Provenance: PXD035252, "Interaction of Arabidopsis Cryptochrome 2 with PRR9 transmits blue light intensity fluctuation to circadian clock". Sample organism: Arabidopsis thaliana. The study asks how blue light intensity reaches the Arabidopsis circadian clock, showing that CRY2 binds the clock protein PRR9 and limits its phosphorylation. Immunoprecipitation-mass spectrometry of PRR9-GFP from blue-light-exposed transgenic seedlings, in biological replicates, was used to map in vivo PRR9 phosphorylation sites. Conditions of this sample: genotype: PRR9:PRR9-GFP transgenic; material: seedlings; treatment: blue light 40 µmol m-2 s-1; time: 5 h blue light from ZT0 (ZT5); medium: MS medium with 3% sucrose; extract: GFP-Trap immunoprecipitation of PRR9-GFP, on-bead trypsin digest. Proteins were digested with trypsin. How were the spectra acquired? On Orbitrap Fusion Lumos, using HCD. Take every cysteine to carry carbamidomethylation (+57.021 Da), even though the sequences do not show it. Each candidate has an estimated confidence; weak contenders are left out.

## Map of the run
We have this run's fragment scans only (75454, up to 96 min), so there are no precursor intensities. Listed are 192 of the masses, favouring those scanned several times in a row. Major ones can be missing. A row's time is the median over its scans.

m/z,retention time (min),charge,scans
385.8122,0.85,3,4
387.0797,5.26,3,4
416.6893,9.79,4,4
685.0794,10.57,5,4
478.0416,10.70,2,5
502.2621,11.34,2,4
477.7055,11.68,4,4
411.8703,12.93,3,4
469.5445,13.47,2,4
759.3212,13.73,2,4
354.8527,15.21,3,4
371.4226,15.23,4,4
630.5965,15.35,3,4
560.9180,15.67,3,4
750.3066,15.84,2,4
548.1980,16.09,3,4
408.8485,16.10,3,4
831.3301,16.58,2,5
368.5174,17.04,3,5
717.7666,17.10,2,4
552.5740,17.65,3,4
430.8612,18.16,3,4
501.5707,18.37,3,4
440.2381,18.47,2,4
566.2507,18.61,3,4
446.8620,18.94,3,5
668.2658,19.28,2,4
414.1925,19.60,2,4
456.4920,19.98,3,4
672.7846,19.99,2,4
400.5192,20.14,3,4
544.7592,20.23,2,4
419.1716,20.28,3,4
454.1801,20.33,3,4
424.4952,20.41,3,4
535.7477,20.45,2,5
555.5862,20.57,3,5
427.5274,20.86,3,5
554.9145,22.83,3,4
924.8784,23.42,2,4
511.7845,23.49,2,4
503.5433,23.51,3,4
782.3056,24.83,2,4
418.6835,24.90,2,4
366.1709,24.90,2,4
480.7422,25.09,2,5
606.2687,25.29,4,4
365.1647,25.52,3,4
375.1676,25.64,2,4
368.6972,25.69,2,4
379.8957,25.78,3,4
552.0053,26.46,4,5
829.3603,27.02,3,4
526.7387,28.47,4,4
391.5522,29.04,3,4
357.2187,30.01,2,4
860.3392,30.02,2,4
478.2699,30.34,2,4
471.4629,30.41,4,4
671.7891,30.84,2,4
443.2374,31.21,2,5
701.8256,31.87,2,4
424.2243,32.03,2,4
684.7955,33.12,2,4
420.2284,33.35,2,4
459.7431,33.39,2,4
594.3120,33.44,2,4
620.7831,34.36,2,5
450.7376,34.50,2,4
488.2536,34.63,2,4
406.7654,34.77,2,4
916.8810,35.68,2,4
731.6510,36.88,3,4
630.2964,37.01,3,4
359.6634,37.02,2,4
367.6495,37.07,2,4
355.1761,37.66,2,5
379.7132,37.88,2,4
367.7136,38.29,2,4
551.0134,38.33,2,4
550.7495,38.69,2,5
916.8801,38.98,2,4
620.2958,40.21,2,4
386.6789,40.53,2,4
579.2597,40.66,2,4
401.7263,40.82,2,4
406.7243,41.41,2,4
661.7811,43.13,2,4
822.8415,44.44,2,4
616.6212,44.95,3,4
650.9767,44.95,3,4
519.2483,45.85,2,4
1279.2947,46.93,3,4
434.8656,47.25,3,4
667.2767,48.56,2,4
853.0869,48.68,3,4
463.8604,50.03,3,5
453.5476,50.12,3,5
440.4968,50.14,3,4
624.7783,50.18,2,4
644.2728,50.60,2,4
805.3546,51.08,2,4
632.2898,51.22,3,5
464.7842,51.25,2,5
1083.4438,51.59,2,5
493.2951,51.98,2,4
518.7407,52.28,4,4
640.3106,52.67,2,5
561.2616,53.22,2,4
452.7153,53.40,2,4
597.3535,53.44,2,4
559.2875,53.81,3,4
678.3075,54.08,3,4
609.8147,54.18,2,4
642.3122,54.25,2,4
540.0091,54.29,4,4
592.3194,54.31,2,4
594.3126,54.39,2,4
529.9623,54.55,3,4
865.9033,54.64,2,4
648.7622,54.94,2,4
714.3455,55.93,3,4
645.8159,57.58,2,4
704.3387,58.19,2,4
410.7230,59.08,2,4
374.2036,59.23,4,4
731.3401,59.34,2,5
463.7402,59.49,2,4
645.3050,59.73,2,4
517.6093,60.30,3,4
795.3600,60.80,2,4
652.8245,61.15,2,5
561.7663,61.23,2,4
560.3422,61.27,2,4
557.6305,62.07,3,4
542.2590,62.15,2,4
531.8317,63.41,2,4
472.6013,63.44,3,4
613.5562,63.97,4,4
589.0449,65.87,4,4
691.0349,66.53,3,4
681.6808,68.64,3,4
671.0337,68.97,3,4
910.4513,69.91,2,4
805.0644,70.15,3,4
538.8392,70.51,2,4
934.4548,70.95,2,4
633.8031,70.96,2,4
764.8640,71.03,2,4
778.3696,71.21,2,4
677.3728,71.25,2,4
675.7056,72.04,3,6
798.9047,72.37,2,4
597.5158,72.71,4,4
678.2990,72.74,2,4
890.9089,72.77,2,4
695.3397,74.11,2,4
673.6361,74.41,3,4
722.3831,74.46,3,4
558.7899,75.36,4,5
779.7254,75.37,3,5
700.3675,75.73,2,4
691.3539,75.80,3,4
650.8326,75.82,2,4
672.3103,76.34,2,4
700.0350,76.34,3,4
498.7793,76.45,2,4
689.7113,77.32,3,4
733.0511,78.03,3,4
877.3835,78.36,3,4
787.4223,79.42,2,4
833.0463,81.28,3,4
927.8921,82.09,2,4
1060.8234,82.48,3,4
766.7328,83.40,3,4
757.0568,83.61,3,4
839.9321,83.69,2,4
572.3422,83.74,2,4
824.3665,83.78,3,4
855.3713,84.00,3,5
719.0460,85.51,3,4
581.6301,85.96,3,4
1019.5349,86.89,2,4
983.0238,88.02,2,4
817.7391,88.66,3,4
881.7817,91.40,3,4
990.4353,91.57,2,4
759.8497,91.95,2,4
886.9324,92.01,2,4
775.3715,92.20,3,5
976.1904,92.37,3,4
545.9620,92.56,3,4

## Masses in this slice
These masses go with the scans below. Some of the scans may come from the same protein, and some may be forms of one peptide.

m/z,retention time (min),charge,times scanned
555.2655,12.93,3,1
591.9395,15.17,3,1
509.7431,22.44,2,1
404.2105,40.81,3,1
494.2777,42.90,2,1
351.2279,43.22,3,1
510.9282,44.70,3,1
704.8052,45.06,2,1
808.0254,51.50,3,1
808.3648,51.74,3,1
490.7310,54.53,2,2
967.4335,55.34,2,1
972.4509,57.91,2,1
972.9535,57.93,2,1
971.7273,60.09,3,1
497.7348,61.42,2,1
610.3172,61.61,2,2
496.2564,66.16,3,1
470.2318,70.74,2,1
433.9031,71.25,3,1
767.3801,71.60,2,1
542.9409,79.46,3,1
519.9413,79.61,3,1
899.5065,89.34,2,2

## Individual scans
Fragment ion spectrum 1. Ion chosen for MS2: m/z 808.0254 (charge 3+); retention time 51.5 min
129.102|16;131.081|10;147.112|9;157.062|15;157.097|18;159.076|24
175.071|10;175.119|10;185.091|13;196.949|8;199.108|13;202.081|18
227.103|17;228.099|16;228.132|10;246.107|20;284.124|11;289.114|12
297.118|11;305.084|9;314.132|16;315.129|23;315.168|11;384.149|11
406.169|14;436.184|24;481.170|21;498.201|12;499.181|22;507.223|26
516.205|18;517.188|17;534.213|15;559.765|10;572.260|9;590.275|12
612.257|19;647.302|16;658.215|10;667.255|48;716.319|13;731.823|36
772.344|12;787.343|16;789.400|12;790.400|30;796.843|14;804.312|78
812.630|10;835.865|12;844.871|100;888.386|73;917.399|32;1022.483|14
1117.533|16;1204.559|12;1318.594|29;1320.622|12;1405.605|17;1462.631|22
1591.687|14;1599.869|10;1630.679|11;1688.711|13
Explained peaks:
129.102	y1-H2O
131.081	a2
147.112	y1
157.062	internal SS-H2O
157.097	internal SP-CO
159.076	b2
175.071	internal SS
185.091	internal SP
199.108	internal PE-CO
202.081	internal SN
227.103	internal PE
228.099	b3-H2O
228.132	internal NI
246.107	b3
284.124	internal PEG
289.114	internal SSN
314.132	internal SPE
315.129	b4-H2O
315.168	internal SNI
436.184	y3
507.223	y4
516.205	b6-H2O
517.188	b6-NH3
534.213	b6
647.302	b7
667.255	y5
716.319	b8-H2O
731.823	y14^2
787.343	y15-H2O^2
804.312	y6
835.865	y16-H2O^2
844.871	y16^2
888.386	y17^2
917.399	y7
1117.533	y9
1204.559	y10
1318.594	y12
1405.605	y13
1462.631	y14
1591.687	y15
1688.711	y16
Best match: TGSSSNISPEGSGGSSLLHCACEK
Assignment confidence: 0.99
Other contenders: none close

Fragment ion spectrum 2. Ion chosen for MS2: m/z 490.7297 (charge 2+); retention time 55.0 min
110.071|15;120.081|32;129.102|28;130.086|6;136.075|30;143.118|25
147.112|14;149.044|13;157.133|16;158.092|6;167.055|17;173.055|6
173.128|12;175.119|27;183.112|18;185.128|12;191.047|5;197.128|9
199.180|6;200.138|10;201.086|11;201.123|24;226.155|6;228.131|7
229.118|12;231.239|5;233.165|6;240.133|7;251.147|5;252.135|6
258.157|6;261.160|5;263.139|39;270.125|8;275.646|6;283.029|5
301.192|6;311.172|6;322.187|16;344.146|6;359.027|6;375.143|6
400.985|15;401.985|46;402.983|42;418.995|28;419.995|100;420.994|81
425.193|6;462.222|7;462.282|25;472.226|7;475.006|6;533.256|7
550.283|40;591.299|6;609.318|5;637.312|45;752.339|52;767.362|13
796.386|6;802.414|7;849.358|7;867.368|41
Explained peaks:
120.081	Imm-F
158.092	y1-NH3
175.119	y1
201.123	a2
229.118	b2
275.646	y4^2
322.187	y2
344.146	b3
533.256	y4-NH3
550.283	y4
637.312	y5
752.339	y6
849.358	y7-H2O
867.368	y7
Best match: LDDSPMFR
Assignment confidence: 0.99
Other contenders: none close

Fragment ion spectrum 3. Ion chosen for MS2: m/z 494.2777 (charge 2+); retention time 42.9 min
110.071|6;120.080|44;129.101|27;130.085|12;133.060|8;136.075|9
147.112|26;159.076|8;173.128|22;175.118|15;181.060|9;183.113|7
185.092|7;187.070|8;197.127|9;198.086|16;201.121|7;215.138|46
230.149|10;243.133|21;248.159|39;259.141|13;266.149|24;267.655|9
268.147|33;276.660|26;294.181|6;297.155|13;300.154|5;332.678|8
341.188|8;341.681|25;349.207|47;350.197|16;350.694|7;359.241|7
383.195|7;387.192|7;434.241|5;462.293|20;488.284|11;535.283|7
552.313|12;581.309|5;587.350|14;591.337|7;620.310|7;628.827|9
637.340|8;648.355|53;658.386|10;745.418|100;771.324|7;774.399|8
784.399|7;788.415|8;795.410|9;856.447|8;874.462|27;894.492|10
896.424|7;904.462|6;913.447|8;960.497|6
Explained peaks:
175.118	y1
215.138	a2
243.133	b2
294.181	y5^2
300.154	internal AVE
359.241	y3
383.195	b4-H2O
488.284	y4
587.350	y5
658.386	y6
745.418	y7
856.447	y8-H2O
874.462	y8
Best match: IESAVEIAR
Assignment confidence: 0.99
Other contenders: none close

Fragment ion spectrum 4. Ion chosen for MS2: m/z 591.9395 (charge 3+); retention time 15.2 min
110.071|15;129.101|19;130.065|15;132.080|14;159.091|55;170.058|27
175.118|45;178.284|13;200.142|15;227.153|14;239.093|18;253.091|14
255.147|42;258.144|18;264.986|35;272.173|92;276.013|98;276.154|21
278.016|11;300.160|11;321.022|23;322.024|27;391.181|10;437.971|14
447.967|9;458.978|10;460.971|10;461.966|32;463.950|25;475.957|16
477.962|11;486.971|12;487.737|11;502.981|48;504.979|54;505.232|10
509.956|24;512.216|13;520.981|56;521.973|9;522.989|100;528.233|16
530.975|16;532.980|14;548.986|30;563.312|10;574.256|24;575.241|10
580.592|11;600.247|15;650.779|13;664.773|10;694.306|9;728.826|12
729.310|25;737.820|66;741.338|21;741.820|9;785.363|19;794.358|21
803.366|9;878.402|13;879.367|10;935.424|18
Explained peaks:
110.071	Imm-H
129.101	y1-H2O
130.065	y2-NH3^2
159.091	Imm-W
258.144	y2-H2O
272.173	a2
276.154	y2
391.181	y3
528.233	y4
574.256	b11^2
650.779	y12^2
694.306	y13^2
728.826	y14-H2O^2
729.310	y14-NH3^2
737.820	y14^2
741.338	y7
785.363	y15-H2O^2
794.358	y15^2
878.402	y8
879.367	b8-NH3
935.424	y9
Best match: WLSSNNHGHGGVHDEK
Assignment confidence: 0.99
Other contenders: none close

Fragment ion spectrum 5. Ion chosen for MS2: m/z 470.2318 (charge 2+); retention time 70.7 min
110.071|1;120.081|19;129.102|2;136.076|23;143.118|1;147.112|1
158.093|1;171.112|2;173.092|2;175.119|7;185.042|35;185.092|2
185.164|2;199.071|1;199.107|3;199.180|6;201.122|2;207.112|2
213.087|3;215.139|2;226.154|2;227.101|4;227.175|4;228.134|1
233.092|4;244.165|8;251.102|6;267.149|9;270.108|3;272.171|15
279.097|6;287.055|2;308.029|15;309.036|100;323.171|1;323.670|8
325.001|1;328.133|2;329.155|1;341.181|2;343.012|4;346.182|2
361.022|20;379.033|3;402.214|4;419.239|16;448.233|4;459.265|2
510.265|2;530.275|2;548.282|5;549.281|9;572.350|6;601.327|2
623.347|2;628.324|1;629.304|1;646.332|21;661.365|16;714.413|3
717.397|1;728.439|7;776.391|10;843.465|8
Explained peaks:
120.081	Imm-F
136.076	Imm-Y
158.093	y1-NH3
175.119	y1
251.102	a2
279.097	b2
402.214	y3-NH3
419.239	y3
530.275	y4-H2O
548.282	y4
661.365	y5
776.391	y6
Best match: YDLEPFR
Assignment confidence: 0.99
Other contenders: none close

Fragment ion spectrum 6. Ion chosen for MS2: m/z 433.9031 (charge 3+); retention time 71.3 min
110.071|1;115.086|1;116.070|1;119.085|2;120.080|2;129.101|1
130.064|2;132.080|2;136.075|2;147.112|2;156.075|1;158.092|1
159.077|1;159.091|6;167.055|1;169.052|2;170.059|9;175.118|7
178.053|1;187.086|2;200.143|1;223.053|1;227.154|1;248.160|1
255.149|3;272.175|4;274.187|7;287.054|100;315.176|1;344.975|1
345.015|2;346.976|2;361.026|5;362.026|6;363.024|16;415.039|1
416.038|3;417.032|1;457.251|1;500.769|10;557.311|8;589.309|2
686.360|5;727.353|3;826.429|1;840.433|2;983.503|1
Explained peaks:
158.092	y1-NH3
159.091	Imm-W
175.118	y1
272.175	a2
274.187	y2
315.176	internal SAR
457.251	y7^2
500.769	y8^2
557.311	y9^2
589.309	y4
686.360	y5
983.503	y8-NH3
Best match: WISARPWEVR
Assignment confidence: 0.99
Other contenders: none close

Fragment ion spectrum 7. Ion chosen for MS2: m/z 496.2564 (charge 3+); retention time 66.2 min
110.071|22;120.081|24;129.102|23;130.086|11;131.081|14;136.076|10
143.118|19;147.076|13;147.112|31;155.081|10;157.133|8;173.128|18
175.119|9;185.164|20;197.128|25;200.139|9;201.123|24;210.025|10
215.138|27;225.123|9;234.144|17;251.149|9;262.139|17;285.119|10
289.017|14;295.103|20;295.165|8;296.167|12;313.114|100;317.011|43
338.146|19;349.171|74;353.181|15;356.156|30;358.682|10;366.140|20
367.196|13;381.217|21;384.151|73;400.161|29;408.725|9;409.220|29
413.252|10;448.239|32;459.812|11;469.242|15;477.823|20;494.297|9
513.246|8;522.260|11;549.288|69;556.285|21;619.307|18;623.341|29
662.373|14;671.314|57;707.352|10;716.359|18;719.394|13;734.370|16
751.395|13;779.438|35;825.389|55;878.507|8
Explained peaks:
110.071	Imm-H
120.081	Imm-F
129.102	y1-H2O
130.086	y1-NH3
131.081	a2
147.112	y1
262.139	y2
349.171	y3
400.161	internal HFD
408.725	y8^2
409.220	b4
448.239	y4
513.246	internal IHFD
549.288	y5
556.285	b5
662.373	y6
671.314	b6
719.394	y7
825.389	b8
Best match: SAIHFDPGLTVSDK
Assignment confidence: 0.99
Other contenders: none close

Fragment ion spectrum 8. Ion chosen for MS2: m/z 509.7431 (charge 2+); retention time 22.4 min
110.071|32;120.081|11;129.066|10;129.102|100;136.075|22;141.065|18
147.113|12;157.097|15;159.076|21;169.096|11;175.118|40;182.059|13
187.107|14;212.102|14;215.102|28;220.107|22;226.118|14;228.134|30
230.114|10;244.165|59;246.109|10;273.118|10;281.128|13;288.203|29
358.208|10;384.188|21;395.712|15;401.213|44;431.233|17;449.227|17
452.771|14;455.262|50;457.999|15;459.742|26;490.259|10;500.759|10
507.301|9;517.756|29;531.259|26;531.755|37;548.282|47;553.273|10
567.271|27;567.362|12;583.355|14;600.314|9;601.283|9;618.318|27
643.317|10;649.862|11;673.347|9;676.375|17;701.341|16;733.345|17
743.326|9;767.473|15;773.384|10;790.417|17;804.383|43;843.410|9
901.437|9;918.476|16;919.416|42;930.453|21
Explained peaks:
175.118	y1
187.107	a2
215.102	b2
288.203	y2
490.259	y4
600.314	y5-H2O
618.318	y5
733.345	y6
804.383	y7
919.416	y8
Best match: VDADQSDLR
Assignment confidence: 0.99
Other contenders: none close
Likely co-fragmented peptide: VGANKFPER [z=2] - b2 157.097, b3 228.134, y3 401.213, y4 548.282, y5 676.375, y6 790.417, y8 918.476

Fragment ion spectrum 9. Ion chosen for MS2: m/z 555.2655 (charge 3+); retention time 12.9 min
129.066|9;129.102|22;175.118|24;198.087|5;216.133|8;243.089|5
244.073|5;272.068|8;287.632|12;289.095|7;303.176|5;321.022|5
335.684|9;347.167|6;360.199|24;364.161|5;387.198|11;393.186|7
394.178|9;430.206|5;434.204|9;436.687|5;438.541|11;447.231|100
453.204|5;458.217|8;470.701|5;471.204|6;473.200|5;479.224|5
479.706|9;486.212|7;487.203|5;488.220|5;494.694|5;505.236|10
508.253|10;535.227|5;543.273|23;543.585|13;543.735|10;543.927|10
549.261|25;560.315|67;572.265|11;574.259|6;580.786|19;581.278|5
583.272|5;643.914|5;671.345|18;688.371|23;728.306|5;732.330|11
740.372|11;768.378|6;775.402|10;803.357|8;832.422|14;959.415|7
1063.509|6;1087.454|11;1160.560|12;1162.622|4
Explained peaks:
175.118	y1
216.133	internal SK
272.068	b2-NH3
289.095	b2
303.176	y2
335.684	y6-H2O^2
360.199	y3
364.161	b7-H2O^2
430.206	y4-NH3
447.231	y4
473.200	internal PSGSGS
479.706	b10-H2O^2
486.212	b4-H2O
543.735	b11-H2O^2
549.261	precursor-H2O^3
560.315	y5
572.265	y12-NH3^2
580.786	y12^2
671.345	y6-NH3
688.371	y6
728.306	b7-NH3
775.402	y7
832.422	y8
1063.509	y11
1160.560	y12
Best match: QCSKPSGSGSQLSGQR
Assignment confidence: 0.99
Other contenders: none close

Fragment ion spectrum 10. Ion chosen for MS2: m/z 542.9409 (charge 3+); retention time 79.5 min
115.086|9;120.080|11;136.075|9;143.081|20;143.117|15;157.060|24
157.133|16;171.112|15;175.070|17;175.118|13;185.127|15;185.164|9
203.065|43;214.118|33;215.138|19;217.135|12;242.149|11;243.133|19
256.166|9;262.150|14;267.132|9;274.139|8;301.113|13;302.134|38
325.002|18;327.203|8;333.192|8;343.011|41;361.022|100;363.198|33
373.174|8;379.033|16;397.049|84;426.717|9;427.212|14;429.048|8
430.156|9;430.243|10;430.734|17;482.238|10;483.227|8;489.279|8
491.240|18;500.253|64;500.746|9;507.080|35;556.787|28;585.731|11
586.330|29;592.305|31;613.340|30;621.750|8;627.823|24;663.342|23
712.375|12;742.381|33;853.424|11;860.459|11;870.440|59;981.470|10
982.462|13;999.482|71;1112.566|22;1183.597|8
Explained peaks:
115.086	internal AA-CO
143.081	internal AA
143.117	internal VA-CO
157.133	internal AL-CO
171.112	internal VA
175.070	a2
175.118	y1
185.127	internal AL
203.065	b2
214.118	internal AAA
215.138	internal LE-CO
242.149	internal VAA
243.133	internal LE
256.166	internal AAL
262.150	y2
274.139	a3
302.134	b3
327.203	internal AAAL
363.198	y3
373.174	b4
426.717	y7-H2O^2
427.212	y7-NH3^2
483.227	y4-NH3
491.240	y8-H2O^2
500.253	y4
556.787	y9^2
592.305	y10^2
613.340	y5
627.823	y11^2
663.342	y12^2
742.381	y6
870.440	y7
981.470	y8-H2O
982.462	y8-NH3
999.482	y8
1112.566	y9
1183.597	y10
Best match: SDVAAALEQELHTSR
Assignment confidence: 0.99
Other contenders: none close

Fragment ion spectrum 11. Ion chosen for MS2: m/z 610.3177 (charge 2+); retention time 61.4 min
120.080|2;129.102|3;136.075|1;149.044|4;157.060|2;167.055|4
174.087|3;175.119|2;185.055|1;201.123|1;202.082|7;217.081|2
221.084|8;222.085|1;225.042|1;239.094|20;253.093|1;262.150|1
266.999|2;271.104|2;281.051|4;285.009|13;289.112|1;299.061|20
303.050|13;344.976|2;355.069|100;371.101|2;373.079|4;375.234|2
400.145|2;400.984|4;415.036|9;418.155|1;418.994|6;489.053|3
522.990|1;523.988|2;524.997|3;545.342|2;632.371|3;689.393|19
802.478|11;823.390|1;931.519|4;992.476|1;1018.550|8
Explained peaks:
174.087	a2
175.119	y1
185.055	b2-NH3
202.082	b2
262.150	y2
271.104	b3-H2O
289.112	b3
375.234	y3
400.145	b4-H2O
418.155	b4
545.342	y5
632.371	y6
689.393	y7
802.478	y8
931.519	y9
1018.550	y10
Best match: NSSELGSGLLSR
Assignment confidence: 0.99
Other contenders: none close

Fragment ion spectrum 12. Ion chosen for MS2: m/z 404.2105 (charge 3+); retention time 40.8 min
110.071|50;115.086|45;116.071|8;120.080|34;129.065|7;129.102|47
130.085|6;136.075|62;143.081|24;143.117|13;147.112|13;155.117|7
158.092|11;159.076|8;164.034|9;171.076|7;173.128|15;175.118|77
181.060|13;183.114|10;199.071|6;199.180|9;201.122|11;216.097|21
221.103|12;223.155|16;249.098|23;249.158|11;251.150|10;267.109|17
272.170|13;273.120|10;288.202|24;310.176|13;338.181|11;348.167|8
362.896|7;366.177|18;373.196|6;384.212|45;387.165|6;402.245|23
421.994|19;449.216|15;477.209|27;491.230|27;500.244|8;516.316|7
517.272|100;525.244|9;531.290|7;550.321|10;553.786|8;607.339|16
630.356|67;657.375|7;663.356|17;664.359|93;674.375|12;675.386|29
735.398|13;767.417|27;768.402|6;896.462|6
Explained peaks:
110.071	Imm-H
158.092	y1-NH3
175.118	y1
199.071	b2-NH3
216.097	b2
273.120	y2-NH3
348.167	internal VEH-H2O
366.177	internal VEH
384.212	y6^2
387.165	y3-NH3
500.244	y4-NH3
517.272	y4
553.786	y9-NH3^2
630.356	y5
767.417	y6
896.462	y7
Best match: SQVEHILNDR
Assignment confidence: 0.99
Other contenders: none close

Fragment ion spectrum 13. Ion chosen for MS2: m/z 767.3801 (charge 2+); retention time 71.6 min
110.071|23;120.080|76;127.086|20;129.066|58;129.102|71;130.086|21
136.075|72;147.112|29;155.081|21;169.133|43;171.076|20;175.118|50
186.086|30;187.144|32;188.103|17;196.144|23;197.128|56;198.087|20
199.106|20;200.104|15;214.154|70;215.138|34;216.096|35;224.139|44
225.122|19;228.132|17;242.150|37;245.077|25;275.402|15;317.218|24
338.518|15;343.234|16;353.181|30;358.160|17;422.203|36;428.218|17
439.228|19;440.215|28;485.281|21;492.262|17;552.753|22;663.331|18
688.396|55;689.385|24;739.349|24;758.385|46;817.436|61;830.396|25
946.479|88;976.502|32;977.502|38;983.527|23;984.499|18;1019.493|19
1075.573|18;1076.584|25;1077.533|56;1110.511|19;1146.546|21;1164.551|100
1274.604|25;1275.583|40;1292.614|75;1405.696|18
Explained peaks:
175.118	y1
188.103	internal QS-CO
198.087	internal QS-H2O
214.154	a2
216.096	internal QS
224.139	b2-H2O
225.122	b2-NH3
242.150	b2
353.181	b3-NH3
439.228	b4-H2O
440.215	b4-NH3
688.396	y6
817.436	y7
946.479	y8
1146.546	y10-H2O
1164.551	y10
1274.604	y11-H2O
1275.583	y11-NH3
1292.614	y11
1405.696	y12
Best match: QLQSMEESAEILR
Assignment confidence: 0.99
Other contenders: none close

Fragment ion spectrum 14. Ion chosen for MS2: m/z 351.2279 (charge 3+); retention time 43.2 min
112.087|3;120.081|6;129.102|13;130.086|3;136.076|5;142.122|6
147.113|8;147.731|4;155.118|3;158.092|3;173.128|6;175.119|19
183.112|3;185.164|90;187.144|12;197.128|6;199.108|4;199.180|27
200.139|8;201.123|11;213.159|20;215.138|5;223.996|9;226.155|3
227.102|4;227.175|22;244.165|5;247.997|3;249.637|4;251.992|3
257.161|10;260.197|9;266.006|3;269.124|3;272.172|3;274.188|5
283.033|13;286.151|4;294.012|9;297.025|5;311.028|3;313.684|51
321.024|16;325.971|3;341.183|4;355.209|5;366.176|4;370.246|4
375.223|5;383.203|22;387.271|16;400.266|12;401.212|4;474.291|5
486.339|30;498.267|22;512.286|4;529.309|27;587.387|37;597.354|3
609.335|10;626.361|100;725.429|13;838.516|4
Explained peaks:
112.087	Imm-R-NH3
129.102	y1-H2O
130.086	y1-NH3
147.113	y1
185.164	a2
197.128	internal VP
199.108	internal PE-CO
199.180	internal IL-CO
213.159	b2
226.155	y2-H2O
227.102	internal PE
227.175	internal IL
244.165	y2
286.151	internal ER
313.684	y5^2
383.203	internal PER
400.266	y3
512.286	y4-NH3
529.309	y4
609.335	y5-NH3
626.361	y5
725.429	y6
838.516	y7
Best match: VILVPERPK via the M+1 peak
Assignment confidence: 0.99
Other contenders: none close

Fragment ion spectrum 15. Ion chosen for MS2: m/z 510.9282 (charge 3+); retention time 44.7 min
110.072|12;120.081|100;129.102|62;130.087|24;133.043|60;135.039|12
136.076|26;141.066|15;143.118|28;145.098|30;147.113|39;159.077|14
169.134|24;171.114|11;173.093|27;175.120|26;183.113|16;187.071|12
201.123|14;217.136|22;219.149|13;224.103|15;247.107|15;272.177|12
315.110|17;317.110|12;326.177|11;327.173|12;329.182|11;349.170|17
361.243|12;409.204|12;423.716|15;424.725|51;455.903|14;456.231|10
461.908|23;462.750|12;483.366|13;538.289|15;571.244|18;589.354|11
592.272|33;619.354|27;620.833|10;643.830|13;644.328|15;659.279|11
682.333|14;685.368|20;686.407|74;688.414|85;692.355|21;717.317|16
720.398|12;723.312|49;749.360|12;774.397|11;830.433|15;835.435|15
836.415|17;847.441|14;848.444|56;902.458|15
Explained peaks:
110.072	Imm-H
120.081	Imm-F
129.102	y1-H2O
130.087	y1-NH3
147.113	y1
217.136	a2
349.170	y3
423.716	y8^2
461.908	y12^3
538.289	internal PFRH
643.830	y11^2
644.328	y11^2+i
692.355	y12^2
Best match: FPFRHPTEGISDK
Assignment confidence: 0.99
Other contenders: none close

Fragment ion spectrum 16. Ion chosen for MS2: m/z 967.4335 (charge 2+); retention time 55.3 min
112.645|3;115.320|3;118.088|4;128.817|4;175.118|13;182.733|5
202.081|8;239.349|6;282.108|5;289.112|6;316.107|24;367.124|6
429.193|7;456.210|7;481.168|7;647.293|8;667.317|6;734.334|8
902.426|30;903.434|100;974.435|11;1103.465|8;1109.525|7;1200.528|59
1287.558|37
Compared with scan 1, the neutral mass is about 488.20 Da lighter. The peaks in common include scan 1's b7. Shifted by that mass: that scan's y6 to 316.107 (y2 here), y7 to 429.193 (y3 here), y14 to 974.435 (y10 here), y15 to 1103.465 (y11 here), y16 to 1200.528 (y12 here).
Explained peaks:
202.081	internal SN
289.112	internal SSN
316.107	y2
429.193	y3
647.293	b7
734.334	b8
974.435	y10
1103.465	y11
1200.528	y12
1287.558	y13
Best match: TGSSSNISPEGSGGSSLLHC
Assignment confidence: 0.90
Other contenders: none close

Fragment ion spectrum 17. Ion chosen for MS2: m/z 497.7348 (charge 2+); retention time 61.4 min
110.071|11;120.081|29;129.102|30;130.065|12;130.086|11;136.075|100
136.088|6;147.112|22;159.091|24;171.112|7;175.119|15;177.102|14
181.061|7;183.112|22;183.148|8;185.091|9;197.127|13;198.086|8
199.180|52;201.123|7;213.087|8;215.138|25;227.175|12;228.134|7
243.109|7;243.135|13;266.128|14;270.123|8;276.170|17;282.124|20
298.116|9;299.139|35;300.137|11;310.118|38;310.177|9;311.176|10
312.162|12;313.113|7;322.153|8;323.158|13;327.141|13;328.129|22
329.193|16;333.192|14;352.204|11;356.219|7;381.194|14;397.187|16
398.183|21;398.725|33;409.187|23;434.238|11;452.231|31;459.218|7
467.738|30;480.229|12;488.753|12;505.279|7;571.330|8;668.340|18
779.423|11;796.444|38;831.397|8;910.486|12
Explained peaks:
129.102	y1-H2O
130.086	y1-NH3
136.075	Imm-Y
147.112	y1
159.091	Imm-W
299.139	a2
333.192	y2
434.238	y3
505.279	y4
668.340	y5
831.397	y6
Best match: YYYATWK
Assignment confidence: 0.95
Other contenders: none close
Likely co-fragmented peptide: LIEILNPQNKPGR [z=3] - y1 175.119, b2 227.175, y3 329.193, b3 356.219, y5 571.330, y7 796.444, y8 910.486

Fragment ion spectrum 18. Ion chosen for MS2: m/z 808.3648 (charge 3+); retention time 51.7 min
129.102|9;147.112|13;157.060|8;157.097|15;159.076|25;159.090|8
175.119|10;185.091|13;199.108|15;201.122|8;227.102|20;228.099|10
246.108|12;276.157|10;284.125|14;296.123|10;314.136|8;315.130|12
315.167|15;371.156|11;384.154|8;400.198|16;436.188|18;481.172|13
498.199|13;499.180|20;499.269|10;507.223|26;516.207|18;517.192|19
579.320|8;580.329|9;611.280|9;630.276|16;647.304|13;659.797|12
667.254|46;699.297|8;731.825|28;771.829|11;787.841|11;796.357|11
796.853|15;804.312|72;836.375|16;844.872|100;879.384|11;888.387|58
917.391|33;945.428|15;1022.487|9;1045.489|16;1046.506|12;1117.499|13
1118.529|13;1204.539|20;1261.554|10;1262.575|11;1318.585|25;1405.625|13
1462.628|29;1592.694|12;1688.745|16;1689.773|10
Explained peaks:
129.102	y1-H2O
147.112	y1
157.097	internal SP-CO
159.076	b2
185.091	internal SP
199.108	internal PE-CO
201.122	internal IS
227.102	internal PE
228.099	b3-H2O
246.108	b3
276.157	y2
284.125	internal PEG
296.123	internal SPE-H2O
314.136	internal SPE
315.130	b4-H2O
315.167	internal SNI
371.156	internal SPEG
436.188	y3
507.223	y4
516.207	b6-H2O
517.192	b6-NH3
630.276	b7-NH3
647.304	b7
659.797	y12^2
667.254	y5
731.825	y14^2
787.841	y15-NH3^2
796.357	y15^2
796.853	y15^2+i
804.312	y6
836.375	y16-NH3^2
844.872	y16^2
879.384	y17-H2O^2
888.387	y17^2
917.391	y7
1117.499	y9
1204.539	y10
1261.554	y11
1318.585	y12
1405.625	y13
1462.628	y14
1688.745	y16
Best match: TGSSSNISPEGSGGSSLLHCACEK via the M+1 peak
Assignment confidence: 0.90
Other contenders: none close

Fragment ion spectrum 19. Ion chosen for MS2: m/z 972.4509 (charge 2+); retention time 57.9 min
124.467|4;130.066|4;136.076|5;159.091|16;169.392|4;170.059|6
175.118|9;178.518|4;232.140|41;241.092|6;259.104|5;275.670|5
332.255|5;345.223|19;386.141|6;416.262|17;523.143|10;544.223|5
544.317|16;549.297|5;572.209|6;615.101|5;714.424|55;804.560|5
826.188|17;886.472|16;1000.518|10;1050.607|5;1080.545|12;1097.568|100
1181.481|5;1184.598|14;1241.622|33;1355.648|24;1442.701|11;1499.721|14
Explained peaks:
159.091	Imm-W
175.118	y1
232.140	y2
241.092	internal GSN-H2O
259.104	internal GSN
345.223	y3
416.262	y4
544.317	y5
549.297	y11^2
572.209	b6-NH3
714.424	y7
886.472	y9
1000.518	y10
1080.545	y11-NH3
1097.568	y11
1184.598	y12
1241.622	y13
1355.648	y14
1442.701	y15
1499.721	y16
Best match: WGSNGSNGSPNGDGIQAIGR
Assignment confidence: 0.99
Other contenders: none close

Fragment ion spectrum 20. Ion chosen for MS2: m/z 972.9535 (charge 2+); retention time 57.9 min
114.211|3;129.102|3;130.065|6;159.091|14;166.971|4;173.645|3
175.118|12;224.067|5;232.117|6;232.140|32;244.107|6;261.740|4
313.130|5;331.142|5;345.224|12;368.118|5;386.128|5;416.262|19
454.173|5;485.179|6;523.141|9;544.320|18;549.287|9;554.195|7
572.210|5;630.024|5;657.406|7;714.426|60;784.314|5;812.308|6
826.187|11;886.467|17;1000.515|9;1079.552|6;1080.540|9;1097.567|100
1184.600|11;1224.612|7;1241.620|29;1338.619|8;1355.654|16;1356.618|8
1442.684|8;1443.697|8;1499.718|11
Explained peaks:
159.091	Imm-W
175.118	y1
232.140	y2
244.107	b2
313.130	b3-H2O
331.142	b3
345.224	y3
416.262	y4
485.179	b5-NH3
544.320	y5
549.287	y11^2
572.210	b6-NH3
657.406	y6
714.426	y7
886.467	y9
1000.515	y10
1079.552	y11-H2O
1080.540	y11-NH3
1097.567	y11
1184.600	y12
1241.620	y13
1355.654	y14
1442.684	y15
1443.697	y15+i
1499.718	y16
Best match: WGSNGSNGSPNGDGIQAIGR via the M+1 peak
Assignment confidence: 0.99
Other contenders: none close

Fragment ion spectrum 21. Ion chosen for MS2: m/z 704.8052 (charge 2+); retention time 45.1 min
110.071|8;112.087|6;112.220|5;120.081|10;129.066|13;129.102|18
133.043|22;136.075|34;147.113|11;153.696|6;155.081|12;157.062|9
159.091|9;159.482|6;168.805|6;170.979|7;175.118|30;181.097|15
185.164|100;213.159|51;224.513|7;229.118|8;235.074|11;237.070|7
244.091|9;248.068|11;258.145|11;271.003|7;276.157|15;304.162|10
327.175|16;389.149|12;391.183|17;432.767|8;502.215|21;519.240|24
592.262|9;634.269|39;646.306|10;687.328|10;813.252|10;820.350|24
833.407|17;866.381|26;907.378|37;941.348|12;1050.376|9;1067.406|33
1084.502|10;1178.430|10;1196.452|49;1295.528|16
Explained peaks:
129.102	y1-H2O
133.043	Imm-C(cam)
147.113	y1
159.091	Imm-W
185.164	a2
213.159	b2
229.118	internal VE
244.091	internal DQ
248.068	internal CS
258.145	y2-H2O
276.157	y2
389.149	internal VEC
391.183	y3
502.215	y4-NH3
519.240	y4
634.269	y5
820.350	y6
907.378	y7
1050.376	y8-NH3
1067.406	y8
1178.430	y9-H2O
1196.452	y9
1295.528	y10
Best match: IVECSWDQDEK
Assignment confidence: 0.99
Other contenders: none close

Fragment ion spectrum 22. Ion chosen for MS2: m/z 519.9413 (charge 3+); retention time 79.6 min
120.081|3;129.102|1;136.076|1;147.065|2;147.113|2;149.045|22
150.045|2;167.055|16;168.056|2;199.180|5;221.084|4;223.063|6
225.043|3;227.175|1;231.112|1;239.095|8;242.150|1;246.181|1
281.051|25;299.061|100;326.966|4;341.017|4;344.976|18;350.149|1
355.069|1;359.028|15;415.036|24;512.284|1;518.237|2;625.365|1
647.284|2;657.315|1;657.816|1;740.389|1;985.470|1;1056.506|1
Explained peaks:
120.081	Imm-F
129.102	y1-H2O
147.113	y1
199.180	a2
227.175	b2
246.181	y2
512.284	y4
625.365	y5
657.315	y11-H2O^2
657.816	y11-NH3^2
740.389	y6
985.470	y8
1056.506	y9
Best match: LLQFANMDLHEVK
Assignment confidence: 0.90
Other contenders: none close

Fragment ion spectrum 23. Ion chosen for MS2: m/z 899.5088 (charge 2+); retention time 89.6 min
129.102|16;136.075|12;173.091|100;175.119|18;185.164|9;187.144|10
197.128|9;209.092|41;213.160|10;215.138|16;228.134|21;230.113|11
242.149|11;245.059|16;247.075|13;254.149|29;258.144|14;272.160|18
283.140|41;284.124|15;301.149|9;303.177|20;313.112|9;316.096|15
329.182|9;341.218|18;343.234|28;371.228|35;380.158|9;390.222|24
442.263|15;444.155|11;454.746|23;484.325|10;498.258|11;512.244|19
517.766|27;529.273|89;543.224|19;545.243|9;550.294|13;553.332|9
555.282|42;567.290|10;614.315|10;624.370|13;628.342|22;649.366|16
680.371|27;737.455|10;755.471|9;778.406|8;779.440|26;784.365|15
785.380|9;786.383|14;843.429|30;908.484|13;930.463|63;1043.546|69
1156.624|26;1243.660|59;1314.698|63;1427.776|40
Explained peaks:
175.119	y1
185.164	internal VI-CO
187.144	a2
197.128	b2-H2O
213.160	internal VI
215.138	b2
228.134	internal QV
254.149	b3-H2O
258.144	internal TGV
272.160	b3
303.177	y2
341.218	internal GVIA
343.234	a4
371.228	b4
512.244	y4-NH3
529.273	y4
624.370	b7-H2O
628.342	y5
737.455	b8-H2O
755.471	b8
843.429	y7
930.463	y8
1043.546	y9
1156.624	y10
1243.660	y11
1314.698	y12
1427.776	y13
Best match: ITGVIASLLSSQVPEQR
Assignment confidence: 0.99
Other contenders: none close

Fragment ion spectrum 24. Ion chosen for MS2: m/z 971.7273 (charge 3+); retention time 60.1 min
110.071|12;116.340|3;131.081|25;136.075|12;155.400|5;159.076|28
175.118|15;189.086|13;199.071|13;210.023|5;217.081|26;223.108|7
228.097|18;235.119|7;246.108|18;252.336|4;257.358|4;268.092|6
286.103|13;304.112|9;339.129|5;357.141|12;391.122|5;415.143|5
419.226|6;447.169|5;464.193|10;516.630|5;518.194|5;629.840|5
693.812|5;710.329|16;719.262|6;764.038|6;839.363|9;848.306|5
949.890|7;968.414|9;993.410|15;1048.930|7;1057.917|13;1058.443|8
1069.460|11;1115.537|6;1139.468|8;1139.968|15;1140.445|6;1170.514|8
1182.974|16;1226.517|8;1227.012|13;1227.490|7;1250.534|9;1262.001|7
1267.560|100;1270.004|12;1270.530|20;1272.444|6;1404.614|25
Explained peaks:
110.071	Imm-H
131.081	a2
136.075	Imm-Y
159.076	b2
175.118	y1
189.086	internal SE-CO
199.071	internal SE-H2O
217.081	internal SE
228.097	b3-H2O
235.119	internal HP
246.108	b3
286.103	internal SES-H2O
304.112	internal SES
357.141	b4-H2O
447.169	y3-NH3
464.193	y3
693.812	y11-H2O^2
710.329	y5
839.363	y6
949.890	y15^2
968.414	y7
993.410	y16^2
1048.930	y17-H2O^2
1057.917	y17^2
1069.460	y8
1139.468	y18^2
1139.968	y18^2+i
1170.514	y9
1182.974	y19^2
1226.517	y20^2
1227.012	y20^2+i
1250.534	y10-NH3
1267.560	y10
1270.004	y21^2
1404.614	y11
Best match: SASESSSYESSEYDHPTTEEFVCER
Assignment confidence: 0.99
Other contenders: none close

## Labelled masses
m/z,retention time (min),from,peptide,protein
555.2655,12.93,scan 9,QCSKPSGSGSQLSGQR,AGD3
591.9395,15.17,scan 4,WLSSNNHGHGGVHDEK,AGD3
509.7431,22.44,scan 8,VDADQSDLR,AGD3
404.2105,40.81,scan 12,SQVEHILNDR,AGD3
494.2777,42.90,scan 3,IESAVEIAR,mRNA guanylyltransferase (F4IYM6)
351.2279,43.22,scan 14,VILVPERPK via the M+1 peak,AGD3
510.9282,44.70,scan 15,FPFRHPTEGISDK,mRNA guanylyltransferase (F4IYM6)
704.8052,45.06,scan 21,IVECSWDQDEK,mRNA guanylyltransferase (F4IYM6)
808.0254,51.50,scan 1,TGSSSNISPEGSGGSSLLHCACEK,AGD3
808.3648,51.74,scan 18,TGSSSNISPEGSGGSSLLHCACEK via the M+1 peak,AGD3
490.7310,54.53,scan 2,LDDSPMFR,AGD3 (or a close relative)
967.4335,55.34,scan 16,TGSSSNISPEGSGGSSLLHC,AGD3
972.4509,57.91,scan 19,WGSNGSNGSPNGDGIQAIGR,AGD3
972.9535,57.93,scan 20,WGSNGSNGSPNGDGIQAIGR via the M+1 peak,AGD3
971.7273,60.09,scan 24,SASESSSYESSEYDHPTTEEFVCER,AGD3
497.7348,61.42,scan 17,YYYATWK,mRNA guanylyltransferase (F4IYM6)
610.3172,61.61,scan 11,NSSELGSGLLSR,AGD3
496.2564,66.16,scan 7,SAIHFDPGLTVSDK,AGD3
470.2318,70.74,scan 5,YDLEPFR,mRNA guanylyltransferase (F4IYM6)
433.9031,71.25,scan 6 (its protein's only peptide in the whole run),WISARPWEVR,IQD9 (rests on one peptide)
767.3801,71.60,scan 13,QLQSMEESAEILR,AGD3
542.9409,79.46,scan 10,SDVAAALEQELHTSR,AGD3
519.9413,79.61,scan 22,LLQFANMDLHEVK,AGD3
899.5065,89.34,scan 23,ITGVIASLLSSQVPEQR,AGD3

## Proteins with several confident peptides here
- Scans 1, 2, 4, 7, 8, 9, 10, 11, 12, 13, 14, 16, 18, 19, 20, 22, 23 and 24: 16 peptides of ADP-ribosylation factor GTPase-activating protein AGD3 (AGD3, Q5W7F2). These scans cover residues 6-13, 15-27, 97-119, 148-162, 254-273, 329-372, 388-396, 425-441, 454-478, 591-604, 692-700 and 716-739 of its 827 residues. 1 of the peptides could also come from a close relative.
- Scans 3, 5, 15, 17 and 21: 5 peptides of mRNA guanylyltransferase (At3g09100, F4IYM6). These scans cover residues 34-42, 370-376, 407-419, 490-496 and 599-609 of its 672 residues.